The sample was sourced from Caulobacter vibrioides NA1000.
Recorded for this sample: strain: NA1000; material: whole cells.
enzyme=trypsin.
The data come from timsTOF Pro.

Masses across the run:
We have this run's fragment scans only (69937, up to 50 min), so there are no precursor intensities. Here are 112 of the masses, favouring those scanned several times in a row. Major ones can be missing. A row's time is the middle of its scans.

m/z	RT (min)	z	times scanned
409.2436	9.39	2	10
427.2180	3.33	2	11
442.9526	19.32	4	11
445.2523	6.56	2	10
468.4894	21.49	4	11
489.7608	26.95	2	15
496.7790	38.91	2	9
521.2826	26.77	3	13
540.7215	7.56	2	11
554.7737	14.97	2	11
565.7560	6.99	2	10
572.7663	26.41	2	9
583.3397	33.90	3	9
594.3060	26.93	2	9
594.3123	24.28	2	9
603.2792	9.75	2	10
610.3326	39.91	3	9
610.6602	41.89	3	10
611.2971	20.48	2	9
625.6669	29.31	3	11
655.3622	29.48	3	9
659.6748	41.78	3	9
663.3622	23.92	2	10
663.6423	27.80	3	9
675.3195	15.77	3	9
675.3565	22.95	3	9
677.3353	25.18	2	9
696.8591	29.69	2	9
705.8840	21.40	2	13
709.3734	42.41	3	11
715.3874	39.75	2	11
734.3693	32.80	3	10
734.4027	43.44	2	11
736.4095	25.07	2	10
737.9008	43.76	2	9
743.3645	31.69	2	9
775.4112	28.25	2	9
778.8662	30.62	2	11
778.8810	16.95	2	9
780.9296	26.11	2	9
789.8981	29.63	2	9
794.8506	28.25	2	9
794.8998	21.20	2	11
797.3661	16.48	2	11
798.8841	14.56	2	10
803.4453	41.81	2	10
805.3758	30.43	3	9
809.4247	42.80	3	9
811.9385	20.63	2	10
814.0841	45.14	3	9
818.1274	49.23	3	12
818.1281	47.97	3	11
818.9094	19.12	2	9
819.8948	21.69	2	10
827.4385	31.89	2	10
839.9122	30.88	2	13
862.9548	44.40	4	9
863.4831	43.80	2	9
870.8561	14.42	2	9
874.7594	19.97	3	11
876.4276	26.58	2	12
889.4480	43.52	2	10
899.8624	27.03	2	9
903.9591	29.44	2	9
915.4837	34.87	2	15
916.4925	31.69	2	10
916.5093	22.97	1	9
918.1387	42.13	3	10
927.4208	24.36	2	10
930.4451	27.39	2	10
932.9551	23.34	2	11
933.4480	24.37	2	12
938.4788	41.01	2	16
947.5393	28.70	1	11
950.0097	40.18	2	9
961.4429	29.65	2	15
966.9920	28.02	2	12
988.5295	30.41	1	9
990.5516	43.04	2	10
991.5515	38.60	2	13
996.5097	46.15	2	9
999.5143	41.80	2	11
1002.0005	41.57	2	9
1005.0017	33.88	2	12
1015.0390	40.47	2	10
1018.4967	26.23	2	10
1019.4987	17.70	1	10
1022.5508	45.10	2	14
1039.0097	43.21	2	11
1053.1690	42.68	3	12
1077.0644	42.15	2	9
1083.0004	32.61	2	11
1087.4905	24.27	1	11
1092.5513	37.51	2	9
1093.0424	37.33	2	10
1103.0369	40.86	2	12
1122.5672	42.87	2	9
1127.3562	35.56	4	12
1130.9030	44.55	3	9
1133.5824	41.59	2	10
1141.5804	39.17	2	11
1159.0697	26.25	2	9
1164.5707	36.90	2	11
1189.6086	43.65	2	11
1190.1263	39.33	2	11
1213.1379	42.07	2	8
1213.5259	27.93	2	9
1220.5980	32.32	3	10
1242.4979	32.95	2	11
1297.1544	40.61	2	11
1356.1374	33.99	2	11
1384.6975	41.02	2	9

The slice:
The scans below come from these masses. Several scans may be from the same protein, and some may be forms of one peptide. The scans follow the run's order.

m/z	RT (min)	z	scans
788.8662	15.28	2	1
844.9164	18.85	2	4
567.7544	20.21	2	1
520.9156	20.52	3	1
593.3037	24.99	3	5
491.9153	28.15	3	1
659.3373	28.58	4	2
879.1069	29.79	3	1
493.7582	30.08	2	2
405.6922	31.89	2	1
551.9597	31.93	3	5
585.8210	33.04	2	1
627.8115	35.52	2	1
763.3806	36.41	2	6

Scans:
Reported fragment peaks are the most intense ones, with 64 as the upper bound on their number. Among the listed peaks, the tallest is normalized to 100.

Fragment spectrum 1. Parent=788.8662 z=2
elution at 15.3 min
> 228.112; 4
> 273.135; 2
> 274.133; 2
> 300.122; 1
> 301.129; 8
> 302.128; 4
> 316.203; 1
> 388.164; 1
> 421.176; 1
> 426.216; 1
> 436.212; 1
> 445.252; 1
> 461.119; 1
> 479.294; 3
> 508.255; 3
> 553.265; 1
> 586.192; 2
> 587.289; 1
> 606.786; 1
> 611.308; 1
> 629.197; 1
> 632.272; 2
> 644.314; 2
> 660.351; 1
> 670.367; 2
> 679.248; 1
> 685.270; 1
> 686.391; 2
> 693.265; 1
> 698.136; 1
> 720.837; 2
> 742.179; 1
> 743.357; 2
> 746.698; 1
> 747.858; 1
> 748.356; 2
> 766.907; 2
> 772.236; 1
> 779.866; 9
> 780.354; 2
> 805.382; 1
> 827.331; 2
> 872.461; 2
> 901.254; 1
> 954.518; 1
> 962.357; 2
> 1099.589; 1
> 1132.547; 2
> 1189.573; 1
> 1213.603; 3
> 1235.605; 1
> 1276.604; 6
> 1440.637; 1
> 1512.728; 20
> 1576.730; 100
Explained peaks:
m/z 445.25: y(4)
m/z 686.39: y(6)
m/z 1132.55: y(10)
m/z 1189.57: y(11)
m/z 1276.60: y(12)
m/z 301.13: b(2)
m/z 388.16: b(3)
m/z 273.14: a(2)
m/z 779.87: p-H2O++
m/z 780.35: p-NH3++
m/z 1576.73: p
Sequences that fit:
#1 HYSGNM[Oxidation]QGLQQAAR (0.90)
From: Thiol-disulfide isomerase and thioredoxin (CCNA_00220, A0A0H3C425)

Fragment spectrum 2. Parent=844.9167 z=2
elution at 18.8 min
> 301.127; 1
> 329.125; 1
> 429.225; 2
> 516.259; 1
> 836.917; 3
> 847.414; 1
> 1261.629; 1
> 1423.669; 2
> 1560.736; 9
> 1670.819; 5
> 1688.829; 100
Explained peaks:
m/z 1423.67: y(13)
m/z 1560.74: y(14)
m/z 429.23: b(3)
m/z 516.26: b(4)
m/z 1688.83: p
Sequences that fit:
#1 KHYSGNMQGLQQAAR (0.90)
From: Thiol-disulfide isomerase and thioredoxin (CCNA_00220, A0A0H3C425)

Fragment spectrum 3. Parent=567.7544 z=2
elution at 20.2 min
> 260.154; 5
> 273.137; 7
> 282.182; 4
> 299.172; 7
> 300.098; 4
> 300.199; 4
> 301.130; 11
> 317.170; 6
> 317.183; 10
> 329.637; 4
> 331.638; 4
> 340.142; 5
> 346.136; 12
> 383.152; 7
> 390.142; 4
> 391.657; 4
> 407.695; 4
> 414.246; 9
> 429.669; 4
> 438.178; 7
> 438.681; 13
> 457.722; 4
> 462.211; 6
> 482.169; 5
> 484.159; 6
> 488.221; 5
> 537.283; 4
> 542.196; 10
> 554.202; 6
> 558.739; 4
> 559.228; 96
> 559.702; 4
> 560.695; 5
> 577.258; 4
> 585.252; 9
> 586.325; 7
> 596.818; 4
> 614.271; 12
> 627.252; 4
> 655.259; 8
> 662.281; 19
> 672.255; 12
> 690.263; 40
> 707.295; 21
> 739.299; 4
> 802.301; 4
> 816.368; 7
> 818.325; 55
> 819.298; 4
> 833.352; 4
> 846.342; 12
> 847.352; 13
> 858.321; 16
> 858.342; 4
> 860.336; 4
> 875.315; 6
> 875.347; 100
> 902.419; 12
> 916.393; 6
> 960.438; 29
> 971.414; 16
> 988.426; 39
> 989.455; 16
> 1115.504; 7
Explained peaks:
m/z 317.18: y(3)
m/z 301.13: b(2)
m/z 559.23: b(5)
m/z 690.26: b(6)
m/z 818.33: b(7)
m/z 875.35: b(8)
m/z 438.18: b(8)++
m/z 988.43: b(9)
m/z 299.17: y(3)-H2O
m/z 816.37: y(8)-H2O
m/z 542.20: b(5)-NH3
m/z 672.26: b(6)-H2O
m/z 858.32: b(8)-NH3
m/z 429.67: b(8)-NH3++
m/z 971.41: b(9)-NH3
m/z 273.14: a(2)
m/z 847.35: a(8)
m/z 960.44: a(9)
m/z 390.14: internal SGNM
Sequences that fit:
#1 HYSGNMQGLQ (0.99)
From: Thiol-disulfide isomerase and thioredoxin (CCNA_00220, A0A0H3C425)

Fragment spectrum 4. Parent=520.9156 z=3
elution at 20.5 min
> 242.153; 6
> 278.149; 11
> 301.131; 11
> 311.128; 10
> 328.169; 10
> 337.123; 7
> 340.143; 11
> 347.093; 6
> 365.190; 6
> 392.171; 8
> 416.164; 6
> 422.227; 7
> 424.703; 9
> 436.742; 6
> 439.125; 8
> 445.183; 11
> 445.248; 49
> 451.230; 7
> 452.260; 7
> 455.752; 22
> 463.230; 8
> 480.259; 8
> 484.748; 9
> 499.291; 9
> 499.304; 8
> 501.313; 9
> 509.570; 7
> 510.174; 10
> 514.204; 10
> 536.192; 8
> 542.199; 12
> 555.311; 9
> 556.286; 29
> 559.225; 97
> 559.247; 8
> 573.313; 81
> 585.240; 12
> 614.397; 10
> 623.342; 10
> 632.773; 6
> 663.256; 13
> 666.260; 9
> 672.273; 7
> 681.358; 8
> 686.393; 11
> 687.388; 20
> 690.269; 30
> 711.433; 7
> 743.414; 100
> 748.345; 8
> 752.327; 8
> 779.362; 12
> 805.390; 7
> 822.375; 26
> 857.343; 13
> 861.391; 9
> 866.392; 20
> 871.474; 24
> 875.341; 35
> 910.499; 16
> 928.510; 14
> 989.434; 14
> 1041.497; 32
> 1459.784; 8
Compared with scan 1, the neutral mass is about 15.99 Da lighter. Shared peaks include scan 1's b(2), y(4) and y(6).
Explained peaks:
m/z 445.25: y(4)
m/z 573.31: y(5)
m/z 686.39: y(6)
m/z 743.41: y(7)
m/z 871.47: y(8)
m/z 301.13: b(2)
m/z 445.18: b(4)
m/z 559.23: b(5)
m/z 690.27: b(6)
m/z 875.34: b(8)
m/z 556.29: y(5)-NH3
m/z 542.20: b(5)-NH3
m/z 337.12: b(6)-NH3++
m/z 857.34: b(8)-H2O
Sequences that fit:
#1 HYSGNMQGLQQAAR (0.99)
From: Thiol-disulfide isomerase and thioredoxin (CCNA_00220, A0A0H3C425)

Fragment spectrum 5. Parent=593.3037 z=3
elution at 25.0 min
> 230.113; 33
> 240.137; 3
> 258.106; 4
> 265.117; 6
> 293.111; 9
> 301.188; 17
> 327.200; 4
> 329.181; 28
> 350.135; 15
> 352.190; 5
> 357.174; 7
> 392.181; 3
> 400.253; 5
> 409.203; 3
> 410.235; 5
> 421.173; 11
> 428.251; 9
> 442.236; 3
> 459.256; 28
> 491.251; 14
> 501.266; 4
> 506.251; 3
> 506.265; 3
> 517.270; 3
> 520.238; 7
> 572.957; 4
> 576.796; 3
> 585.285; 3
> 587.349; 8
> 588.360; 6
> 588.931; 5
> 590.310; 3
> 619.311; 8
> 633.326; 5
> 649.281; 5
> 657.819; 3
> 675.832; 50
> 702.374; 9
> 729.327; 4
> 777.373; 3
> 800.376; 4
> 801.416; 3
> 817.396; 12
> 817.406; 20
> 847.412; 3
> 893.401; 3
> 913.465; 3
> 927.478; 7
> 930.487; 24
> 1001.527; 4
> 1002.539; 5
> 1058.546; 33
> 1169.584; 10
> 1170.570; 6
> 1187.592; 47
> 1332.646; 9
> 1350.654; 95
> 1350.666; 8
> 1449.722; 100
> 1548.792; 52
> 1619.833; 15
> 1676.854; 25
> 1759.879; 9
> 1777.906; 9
Explained peaks:
m/z 459.26: y(4)
m/z 587.35: y(5)
m/z 702.37: y(6)
m/z 817.41: y(7)
m/z 409.20: y(7)++
m/z 930.49: y(8)
m/z 1001.53: y(9)
m/z 501.27: y(9)++
m/z 1058.55: y(10)
m/z 1187.59: y(11)
m/z 1350.65: y(12)
m/z 675.83: y(12)++
m/z 1449.72: y(13)
m/z 1548.79: y(14)
m/z 1619.83: y(15)
m/z 1676.85: y(16)
m/z 230.11: b(3)
m/z 329.18: b(4)
m/z 428.25: b(5)
m/z 777.37: b(8)
m/z 442.24: y(4)-NH3
m/z 800.38: y(7)-NH3
m/z 913.47: y(8)-NH3
m/z 1169.58: y(11)-H2O
m/z 1170.57: y(11)-NH3
m/z 585.29: y(11)-H2O++
m/z 1332.65: y(12)-H2O
m/z 801.42: y(15)-H2O++
m/z 410.24: b(5)-H2O
m/z 301.19: a(4)
m/z 400.25: a(5)
m/z 1777.91: p
m/z 258.11: internal EGA
m/z 265.12: internal YE-CO
m/z 293.11: internal YE
m/z 327.20: internal KPT
m/z 350.14: internal YEG
m/z 357.17: internal GAID
m/z 392.18: internal VYE
m/z 421.17: internal YEGA
m/z 491.25: internal VVYE
m/z 1002.54: y(9) iso1
Sequences that fit:
#1 TGAVVYEGAIDDKPTNK (0.99)
From: Thiol-disulfide isomerase and thioredoxin (CCNA_00220, A0A0H3C425)

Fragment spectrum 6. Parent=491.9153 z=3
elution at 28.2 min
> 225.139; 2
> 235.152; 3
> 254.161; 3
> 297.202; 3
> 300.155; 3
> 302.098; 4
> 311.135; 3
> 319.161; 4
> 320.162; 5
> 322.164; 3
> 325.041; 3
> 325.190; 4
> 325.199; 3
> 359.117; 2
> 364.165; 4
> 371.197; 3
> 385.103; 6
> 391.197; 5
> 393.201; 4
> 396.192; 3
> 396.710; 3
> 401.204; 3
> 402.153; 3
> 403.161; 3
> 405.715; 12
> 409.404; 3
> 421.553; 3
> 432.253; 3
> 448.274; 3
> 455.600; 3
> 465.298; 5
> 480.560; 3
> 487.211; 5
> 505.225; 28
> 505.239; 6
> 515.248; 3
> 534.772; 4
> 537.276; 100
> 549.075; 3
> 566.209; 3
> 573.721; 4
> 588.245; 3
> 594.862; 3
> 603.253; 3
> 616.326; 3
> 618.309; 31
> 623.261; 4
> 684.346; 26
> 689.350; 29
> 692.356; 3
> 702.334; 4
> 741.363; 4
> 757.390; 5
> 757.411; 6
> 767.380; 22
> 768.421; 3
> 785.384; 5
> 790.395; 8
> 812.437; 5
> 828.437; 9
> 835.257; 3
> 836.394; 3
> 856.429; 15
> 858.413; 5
Explained peaks:
m/z 319.16: y(3)
m/z 505.23: y(5)
m/z 618.31: y(6)
m/z 689.35: y(7)
m/z 790.40: y(8)
m/z 254.16: b(2)
m/z 325.20: b(3)
m/z 537.28: b(5)
m/z 684.35: b(6)
m/z 393.20: b(7)++
m/z 856.43: b(8)
m/z 487.21: y(5)-H2O
m/z 767.38: b(7)-H2O
m/z 297.20: a(3)
m/z 828.44: a(8)
m/z 300.16: internal AID
m/z 302.10: internal DAD
m/z 320.16: internal FTA
m/z 359.12: internal DADG
m/z 401.20: internal TAID
Sequences that fit:
#1 RPAPDFTAIDADGK (0.99)
From: Thiol-disulfide isomerase and thioredoxin (CCNA_00220, A0A0H3C425)

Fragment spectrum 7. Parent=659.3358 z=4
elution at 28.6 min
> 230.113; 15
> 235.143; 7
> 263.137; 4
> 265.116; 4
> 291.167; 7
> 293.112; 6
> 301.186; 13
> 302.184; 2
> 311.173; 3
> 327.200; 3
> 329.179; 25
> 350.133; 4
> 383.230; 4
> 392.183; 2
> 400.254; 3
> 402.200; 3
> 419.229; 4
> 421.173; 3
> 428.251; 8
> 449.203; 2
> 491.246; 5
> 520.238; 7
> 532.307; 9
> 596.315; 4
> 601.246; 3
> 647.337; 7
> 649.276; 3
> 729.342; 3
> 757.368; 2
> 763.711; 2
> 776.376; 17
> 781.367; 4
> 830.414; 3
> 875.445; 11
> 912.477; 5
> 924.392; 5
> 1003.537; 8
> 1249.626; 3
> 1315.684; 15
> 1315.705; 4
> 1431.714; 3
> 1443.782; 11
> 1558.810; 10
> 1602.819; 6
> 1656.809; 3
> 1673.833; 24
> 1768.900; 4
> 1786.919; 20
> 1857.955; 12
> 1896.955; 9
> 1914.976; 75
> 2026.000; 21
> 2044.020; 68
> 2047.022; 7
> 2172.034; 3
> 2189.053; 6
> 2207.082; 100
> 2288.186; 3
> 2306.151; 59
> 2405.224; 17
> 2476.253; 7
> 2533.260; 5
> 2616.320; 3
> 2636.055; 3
Against scan 5, the neutral mass is about 856.42 Da heavier. Recurring here: scan 5's b(3), b(4) and b(5). Shifted by that mass: scan 5's y(4) to 1315.68 (y(12) here), y(5) to 1443.78 (y(13) here), y(6) to 1558.81 (y(14) here), y(7) to 1673.83 (y(15) here), y(8) to 1786.92 (y(16) here).
Explained peaks:
m/z 291.17: y(3)
m/z 419.23: y(4)
m/z 532.31: y(5)
m/z 647.34: y(6)
m/z 776.38: y(7)
m/z 875.45: y(8)
m/z 1003.54: y(9)
m/z 1315.68: y(12)
m/z 1443.78: y(13)
m/z 1558.81: y(14)
m/z 1673.83: y(15)
m/z 1786.92: y(16)
m/z 596.32: y(16)+++
m/z 1857.96: y(17)
m/z 1914.98: y(18)
m/z 2044.02: y(19)
m/z 2207.08: y(20)
m/z 2306.15: y(21)
m/z 2405.22: y(22)
m/z 2476.25: y(23)
m/z 2533.26: y(24)
m/z 230.11: b(3)
m/z 329.18: b(4)
m/z 428.25: b(5)
m/z 402.20: y(4)-NH3
m/z 1656.81: y(15)-NH3
m/z 1768.90: y(16)-H2O
m/z 1896.96: y(18)-H2O
m/z 2026.00: y(19)-H2O
m/z 2189.05: y(20)-H2O
m/z 311.17: b(4)-H2O
m/z 830.41: b(9)-H2O
m/z 301.19: a(4)
m/z 400.25: a(5)
m/z 235.14: internal VY-CO
m/z 263.14: internal VY
m/z 265.12: internal YE-CO
m/z 293.11: internal YE
m/z 327.20: internal KPT
m/z 350.13: internal YEG
m/z 392.18: internal VYE
m/z 421.17: internal YEGA
m/z 449.20: internal VYEG
Sequences that fit:
#1 TGAVVYEGAIDDKPTNKVEDIQGSK (0.99)
From: Thiol-disulfide isomerase and thioredoxin (CCNA_00220, A0A0H3C425)

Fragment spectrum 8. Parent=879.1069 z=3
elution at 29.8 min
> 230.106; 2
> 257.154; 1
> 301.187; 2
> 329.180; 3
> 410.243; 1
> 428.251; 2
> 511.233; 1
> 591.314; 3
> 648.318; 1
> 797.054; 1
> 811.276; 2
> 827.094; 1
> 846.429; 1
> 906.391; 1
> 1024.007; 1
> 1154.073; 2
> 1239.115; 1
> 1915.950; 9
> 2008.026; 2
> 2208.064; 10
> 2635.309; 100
Relative to scan 7, the neutral mass is about 0.98 Da heavier. Shared peaks include scan 7's b(4) and b(5). Shifted by that mass: scan 7's y(6) to 648.32, y(18) to 1915.95, y(20) to 2208.06.
Explained peaks:
m/z 648.32: y(6)
m/z 1915.95: y(18)
m/z 2208.06: y(20)
m/z 1154.07: y(21)++
m/z 1239.12: y(23)++
m/z 329.18: b(4)
m/z 428.25: b(5)
m/z 591.31: b(6)
m/z 410.24: b(5)-H2O
m/z 301.19: a(4)
m/z 2635.31: p
Sequences that fit:
#1 TGAVVYEGAIDDKPTNKVEDIQ[Deamidated]GSK (0.75)
#2 TGAVVYEGAIDDKPTN[Deamidated]KVEDIQGSK (0.05)
From: Thiol-disulfide isomerase and thioredoxin (CCNA_00220, A0A0H3C425), if the peptide is right

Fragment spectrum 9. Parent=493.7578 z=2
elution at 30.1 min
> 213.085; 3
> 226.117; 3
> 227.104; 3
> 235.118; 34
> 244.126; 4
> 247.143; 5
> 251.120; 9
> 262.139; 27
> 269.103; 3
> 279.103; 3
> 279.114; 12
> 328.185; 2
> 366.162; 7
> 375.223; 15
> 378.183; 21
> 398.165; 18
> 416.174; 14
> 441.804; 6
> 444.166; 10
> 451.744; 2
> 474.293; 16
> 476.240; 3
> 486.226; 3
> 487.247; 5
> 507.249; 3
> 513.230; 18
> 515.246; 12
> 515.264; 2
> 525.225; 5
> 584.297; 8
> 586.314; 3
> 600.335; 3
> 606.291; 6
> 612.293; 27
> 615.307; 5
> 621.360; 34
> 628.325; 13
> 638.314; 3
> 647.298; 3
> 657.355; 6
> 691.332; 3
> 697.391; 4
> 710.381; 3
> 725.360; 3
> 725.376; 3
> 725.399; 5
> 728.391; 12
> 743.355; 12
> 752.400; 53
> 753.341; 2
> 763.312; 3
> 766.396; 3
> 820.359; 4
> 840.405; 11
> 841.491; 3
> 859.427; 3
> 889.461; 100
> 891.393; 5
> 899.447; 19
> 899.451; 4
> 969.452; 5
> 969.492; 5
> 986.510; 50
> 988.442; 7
Explained peaks:
m/z 262.14: y(2)
m/z 375.22: y(3)
m/z 474.29: y(4)
m/z 621.36: y(5)
m/z 752.40: y(6)
m/z 889.46: y(7)
m/z 235.12: b(2)
m/z 366.16: b(3)
m/z 513.23: b(4)
m/z 612.29: b(5)
m/z 725.38: b(6)
m/z 840.41: b(7)
m/z 244.13: y(2)-H2O
m/z 584.30: a(5)
m/z 986.51: p
m/z 247.14: internal FV
m/z 251.12: internal MF-CO
m/z 279.11: internal MF
m/z 328.19: internal VID
m/z 378.18: internal MFV
m/z 416.17: internal HMF
m/z 515.25: internal HMFV
Sequences that fit:
#1 PHMFVIDK (0.99)
From: Thiol-disulfide isomerase and thioredoxin (CCNA_00220, A0A0H3C425)

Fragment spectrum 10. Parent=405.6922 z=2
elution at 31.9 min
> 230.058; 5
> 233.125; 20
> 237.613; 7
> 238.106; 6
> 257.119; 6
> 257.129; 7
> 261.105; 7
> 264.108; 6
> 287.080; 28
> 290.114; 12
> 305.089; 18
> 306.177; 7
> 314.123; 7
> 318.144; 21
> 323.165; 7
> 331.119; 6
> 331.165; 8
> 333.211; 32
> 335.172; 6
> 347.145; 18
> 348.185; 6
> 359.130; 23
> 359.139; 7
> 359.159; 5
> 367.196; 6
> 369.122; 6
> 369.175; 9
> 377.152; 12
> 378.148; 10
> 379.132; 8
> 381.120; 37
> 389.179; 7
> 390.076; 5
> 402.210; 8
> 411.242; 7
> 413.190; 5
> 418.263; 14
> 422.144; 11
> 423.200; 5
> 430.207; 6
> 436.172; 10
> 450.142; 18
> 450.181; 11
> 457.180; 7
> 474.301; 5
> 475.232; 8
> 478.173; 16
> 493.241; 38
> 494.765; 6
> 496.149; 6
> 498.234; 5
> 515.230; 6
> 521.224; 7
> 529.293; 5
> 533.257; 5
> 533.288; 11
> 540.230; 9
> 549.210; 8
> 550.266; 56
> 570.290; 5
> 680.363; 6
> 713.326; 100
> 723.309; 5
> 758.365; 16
Explained peaks:
m/z 333.21: y(3)
m/z 493.24: y(4)
m/z 550.27: y(5)
m/z 713.33: y(6)
m/z 318.14: b(3)
m/z 478.17: b(4)
m/z 475.23: y(4)-H2O
m/z 233.13: a(2)
m/z 450.18: a(4)
m/z 287.08: internal GC[Carbamidomethyl]S-H2O
m/z 305.09: internal GC[Carbamidomethyl]S
m/z 381.12: internal YGC[Carbamidomethyl]
Sequences that fit:
#1 PYGC[Carbamidomethyl]SVK (0.90)
From: Thiol-disulfide isomerase and thioredoxin (CCNA_00220, A0A0H3C425)

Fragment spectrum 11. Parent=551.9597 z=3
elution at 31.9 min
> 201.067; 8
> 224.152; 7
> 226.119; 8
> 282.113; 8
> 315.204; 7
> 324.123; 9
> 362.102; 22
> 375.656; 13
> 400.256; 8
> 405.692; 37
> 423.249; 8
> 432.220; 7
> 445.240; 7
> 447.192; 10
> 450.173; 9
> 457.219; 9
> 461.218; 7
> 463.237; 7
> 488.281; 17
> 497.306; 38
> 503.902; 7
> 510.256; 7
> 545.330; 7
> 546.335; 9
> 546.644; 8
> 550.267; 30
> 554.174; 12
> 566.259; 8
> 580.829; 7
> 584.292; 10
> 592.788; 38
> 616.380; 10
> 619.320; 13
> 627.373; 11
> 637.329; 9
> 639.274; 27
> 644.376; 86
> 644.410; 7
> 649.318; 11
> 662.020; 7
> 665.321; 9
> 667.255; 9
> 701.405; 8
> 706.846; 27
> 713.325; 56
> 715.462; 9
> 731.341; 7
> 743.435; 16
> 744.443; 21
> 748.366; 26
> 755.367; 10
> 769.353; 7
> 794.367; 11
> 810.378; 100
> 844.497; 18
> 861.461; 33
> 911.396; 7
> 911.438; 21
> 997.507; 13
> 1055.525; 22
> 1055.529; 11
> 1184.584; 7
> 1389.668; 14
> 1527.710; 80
Explained peaks:
m/z 550.27: y(5)
m/z 713.33: y(6)
m/z 810.38: y(7)
m/z 405.69: y(7)++
m/z 911.44: y(8)
m/z 400.26: b(4)
m/z 497.31: b(5)
m/z 644.38: b(6)
m/z 743.44: b(7)
m/z 844.50: b(8)
m/z 315.20: y(3)-H2O
m/z 616.38: a(6)
m/z 445.24: internal TPFV
Sequences that fit:
#1 KVATPFVTPYGC[Carbamidomethyl]SVK (0.99)
From: Thiol-disulfide isomerase and thioredoxin (CCNA_00220, A0A0H3C425)

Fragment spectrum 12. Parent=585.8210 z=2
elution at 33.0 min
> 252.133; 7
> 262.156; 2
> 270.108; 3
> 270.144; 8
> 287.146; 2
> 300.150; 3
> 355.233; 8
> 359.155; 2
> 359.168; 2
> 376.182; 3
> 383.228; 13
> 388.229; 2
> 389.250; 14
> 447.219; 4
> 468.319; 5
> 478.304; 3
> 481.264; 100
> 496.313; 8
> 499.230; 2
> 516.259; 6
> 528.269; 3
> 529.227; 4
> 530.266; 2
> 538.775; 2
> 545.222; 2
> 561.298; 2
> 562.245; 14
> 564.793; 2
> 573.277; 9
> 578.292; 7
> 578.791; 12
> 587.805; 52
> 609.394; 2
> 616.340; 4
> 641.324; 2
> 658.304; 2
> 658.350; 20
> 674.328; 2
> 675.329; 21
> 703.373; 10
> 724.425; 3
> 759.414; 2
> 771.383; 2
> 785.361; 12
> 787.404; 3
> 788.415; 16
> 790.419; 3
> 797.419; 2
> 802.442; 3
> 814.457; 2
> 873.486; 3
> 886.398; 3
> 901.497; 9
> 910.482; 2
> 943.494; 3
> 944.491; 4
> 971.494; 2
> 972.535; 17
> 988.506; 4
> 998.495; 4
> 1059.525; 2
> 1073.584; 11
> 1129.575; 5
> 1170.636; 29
Explained peaks:
m/z 376.18: y(3)
m/z 447.22: y(4)
m/z 562.25: y(5)
m/z 675.33: y(6)
m/z 788.42: y(7)
m/z 901.50: y(8)
m/z 972.54: y(9)
m/z 1073.58: y(10)
m/z 270.14: b(3)
m/z 383.23: b(4)
m/z 496.31: b(5)
m/z 609.39: b(6)
m/z 724.43: b(7)
m/z 910.48: b(9)
m/z 359.16: y(3)-NH3
m/z 545.22: y(5)-NH3
m/z 658.30: y(6)-NH3
m/z 771.38: y(7)-NH3
m/z 252.13: b(3)-H2O
m/z 478.30: b(5)-H2O
m/z 355.23: a(4)
m/z 468.32: a(5)
m/z 1170.64: p
Sequences that fit:
#1 PTALLLDADNK (0.99)
From: Thiol-disulfide isomerase and thioredoxin (CCNA_00220, A0A0H3C425)

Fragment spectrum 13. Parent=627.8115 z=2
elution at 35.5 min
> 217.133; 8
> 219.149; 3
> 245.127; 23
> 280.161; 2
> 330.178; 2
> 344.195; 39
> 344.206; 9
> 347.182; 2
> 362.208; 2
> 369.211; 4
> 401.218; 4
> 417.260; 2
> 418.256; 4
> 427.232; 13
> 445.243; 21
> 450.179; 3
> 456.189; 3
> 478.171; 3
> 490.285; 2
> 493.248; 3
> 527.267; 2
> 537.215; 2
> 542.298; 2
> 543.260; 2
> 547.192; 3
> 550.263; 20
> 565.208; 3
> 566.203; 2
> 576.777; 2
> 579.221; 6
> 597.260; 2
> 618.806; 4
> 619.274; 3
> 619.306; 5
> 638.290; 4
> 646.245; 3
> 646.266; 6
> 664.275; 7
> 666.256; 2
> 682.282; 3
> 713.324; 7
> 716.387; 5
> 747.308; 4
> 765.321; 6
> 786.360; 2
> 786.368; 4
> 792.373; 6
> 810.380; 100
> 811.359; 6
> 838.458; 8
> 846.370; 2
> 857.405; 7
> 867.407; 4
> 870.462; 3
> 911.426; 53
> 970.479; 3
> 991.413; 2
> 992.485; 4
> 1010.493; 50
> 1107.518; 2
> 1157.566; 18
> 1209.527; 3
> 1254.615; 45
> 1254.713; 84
Relative to scan 11, this peptide measures about 399.25 Da lighter. Shared peaks include scan 11's y(5), y(6), y(7) and y(8). Moved by the same mass: that scan's b(6) to 245.13 (b(2) here), b(7) to 344.20 (b(3) here), b(8) to 445.24 (b(4) here).
Explained peaks:
m/z 493.25: y(4)
m/z 550.26: y(5)
m/z 713.32: y(6)
m/z 810.38: y(7)
m/z 911.43: y(8)
m/z 1010.49: y(9)
m/z 1157.57: y(10)
m/z 245.13: b(2)
m/z 344.20: b(3)
m/z 445.24: b(4)
m/z 542.30: b(5)
m/z 792.37: y(7)-H2O
m/z 992.49: y(9)-H2O
m/z 427.23: b(4)-H2O
m/z 217.13: a(2)
m/z 618.81: p-H2O++
m/z 619.31: p-NH3++
m/z 1254.62: p
m/z 478.17: internal PYGC[Carbamidomethyl]
m/z 565.21: internal PYGC[Carbamidomethyl]S
m/z 664.28: internal PYGC[Carbamidomethyl]SV
Sequences that fit:
#1 PFVTPYGC[Carbamidomethyl]SVK (0.99)
From: Thiol-disulfide isomerase and thioredoxin (CCNA_00220, A0A0H3C425)

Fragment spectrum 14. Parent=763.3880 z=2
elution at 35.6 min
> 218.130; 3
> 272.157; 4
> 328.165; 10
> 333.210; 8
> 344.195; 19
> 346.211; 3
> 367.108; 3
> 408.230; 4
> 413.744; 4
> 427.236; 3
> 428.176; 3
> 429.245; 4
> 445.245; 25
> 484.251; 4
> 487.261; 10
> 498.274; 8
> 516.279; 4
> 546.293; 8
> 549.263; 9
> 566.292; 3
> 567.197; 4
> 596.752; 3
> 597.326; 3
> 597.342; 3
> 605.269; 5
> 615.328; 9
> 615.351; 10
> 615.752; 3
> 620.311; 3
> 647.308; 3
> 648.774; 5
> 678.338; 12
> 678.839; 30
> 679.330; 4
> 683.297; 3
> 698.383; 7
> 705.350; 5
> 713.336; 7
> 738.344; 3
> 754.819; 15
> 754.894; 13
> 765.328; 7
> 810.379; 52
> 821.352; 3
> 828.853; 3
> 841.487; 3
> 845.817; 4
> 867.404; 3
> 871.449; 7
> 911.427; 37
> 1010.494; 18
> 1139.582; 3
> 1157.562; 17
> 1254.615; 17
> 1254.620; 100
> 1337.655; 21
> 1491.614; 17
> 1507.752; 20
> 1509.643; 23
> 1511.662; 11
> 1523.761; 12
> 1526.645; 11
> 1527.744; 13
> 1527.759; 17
Against scan 11, this peptide measures about 128.10 Da lighter. Recurring here: that scan's y(6), y(7) and y(8). Shifted by that mass: scan 11's b(4) to 272.16 (b(3) here), b(6) to 516.28 (b(5) here), b(7) to 615.35 (b(6) here).
Explained peaks:
m/z 333.21: y(3)
m/z 713.34: y(6)
m/z 810.38: y(7)
m/z 911.43: y(8)
m/z 1010.49: y(9)
m/z 1157.56: y(10)
m/z 1254.62: y(11)
m/z 678.34: y(12)++
m/z 272.16: b(3)
m/z 516.28: b(5)
m/z 615.35: b(6)
m/z 1337.66: y(12)-H2O
m/z 705.35: y(13)-NH3++
m/z 498.27: b(5)-H2O
m/z 597.34: b(6)-H2O
m/z 698.38: b(7)-H2O
m/z 344.20: internal PFV
m/z 445.25: internal TPFV
Sequences that fit:
#1 VATPFVTPYGC[Carbamidomethyl]SVK (0.99)
From: Thiol-disulfide isomerase and thioredoxin (CCNA_00220, A0A0H3C425)

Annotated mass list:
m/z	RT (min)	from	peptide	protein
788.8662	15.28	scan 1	HYSGNM[Oxidation]QGLQQAAR	Thiol-disulfide isomerase and thioredoxin (A0A0H3C425)
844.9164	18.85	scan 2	KHYSGNMQGLQQAAR	Thiol-disulfide isomerase and thioredoxin (A0A0H3C425)
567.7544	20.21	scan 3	HYSGNMQGLQ	Thiol-disulfide isomerase and thioredoxin (A0A0H3C425)
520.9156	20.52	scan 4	HYSGNMQGLQQAAR	Thiol-disulfide isomerase and thioredoxin (A0A0H3C425)
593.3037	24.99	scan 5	TGAVVYEGAIDDKPTNK	Thiol-disulfide isomerase and thioredoxin (A0A0H3C425)
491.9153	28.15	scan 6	RPAPDFTAIDADGK	Thiol-disulfide isomerase and thioredoxin (A0A0H3C425)
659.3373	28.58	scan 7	TGAVVYEGAIDDKPTNKVEDIQGSK	Thiol-disulfide isomerase and thioredoxin (A0A0H3C425)
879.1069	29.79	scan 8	TGAVVYEGAIDDKPTNKVEDIQ[Deamidated]GSK (uncertain)	Thiol-disulfide isomerase and thioredoxin (A0A0H3C425), if the peptide is right
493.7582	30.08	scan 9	PHMFVIDK	Thiol-disulfide isomerase and thioredoxin (A0A0H3C425)
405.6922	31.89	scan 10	PYGC[Carbamidomethyl]SVK	Thiol-disulfide isomerase and thioredoxin (A0A0H3C425)
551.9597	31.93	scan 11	KVATPFVTPYGC[Carbamidomethyl]SVK	Thiol-disulfide isomerase and thioredoxin (A0A0H3C425)
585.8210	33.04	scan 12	PTALLLDADNK	Thiol-disulfide isomerase and thioredoxin (A0A0H3C425)
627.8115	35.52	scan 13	PFVTPYGC[Carbamidomethyl]SVK	Thiol-disulfide isomerase and thioredoxin (A0A0H3C425)
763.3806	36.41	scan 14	VATPFVTPYGC[Carbamidomethyl]SVK	Thiol-disulfide isomerase and thioredoxin (A0A0H3C425)

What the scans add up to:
- Scans 1, 2, 3, 4, 5, 6, 7, 9, 10, 11, 12, 13 and 14: 12 peptides of Thiol-disulfide isomerase and thioredoxin (CCNA_00220, A0A0H3C425). These scans cover residues 25-38, 64-78, 115-125, 136-168 and 183-197 of its 201 residues. Scan 8 may belong here too.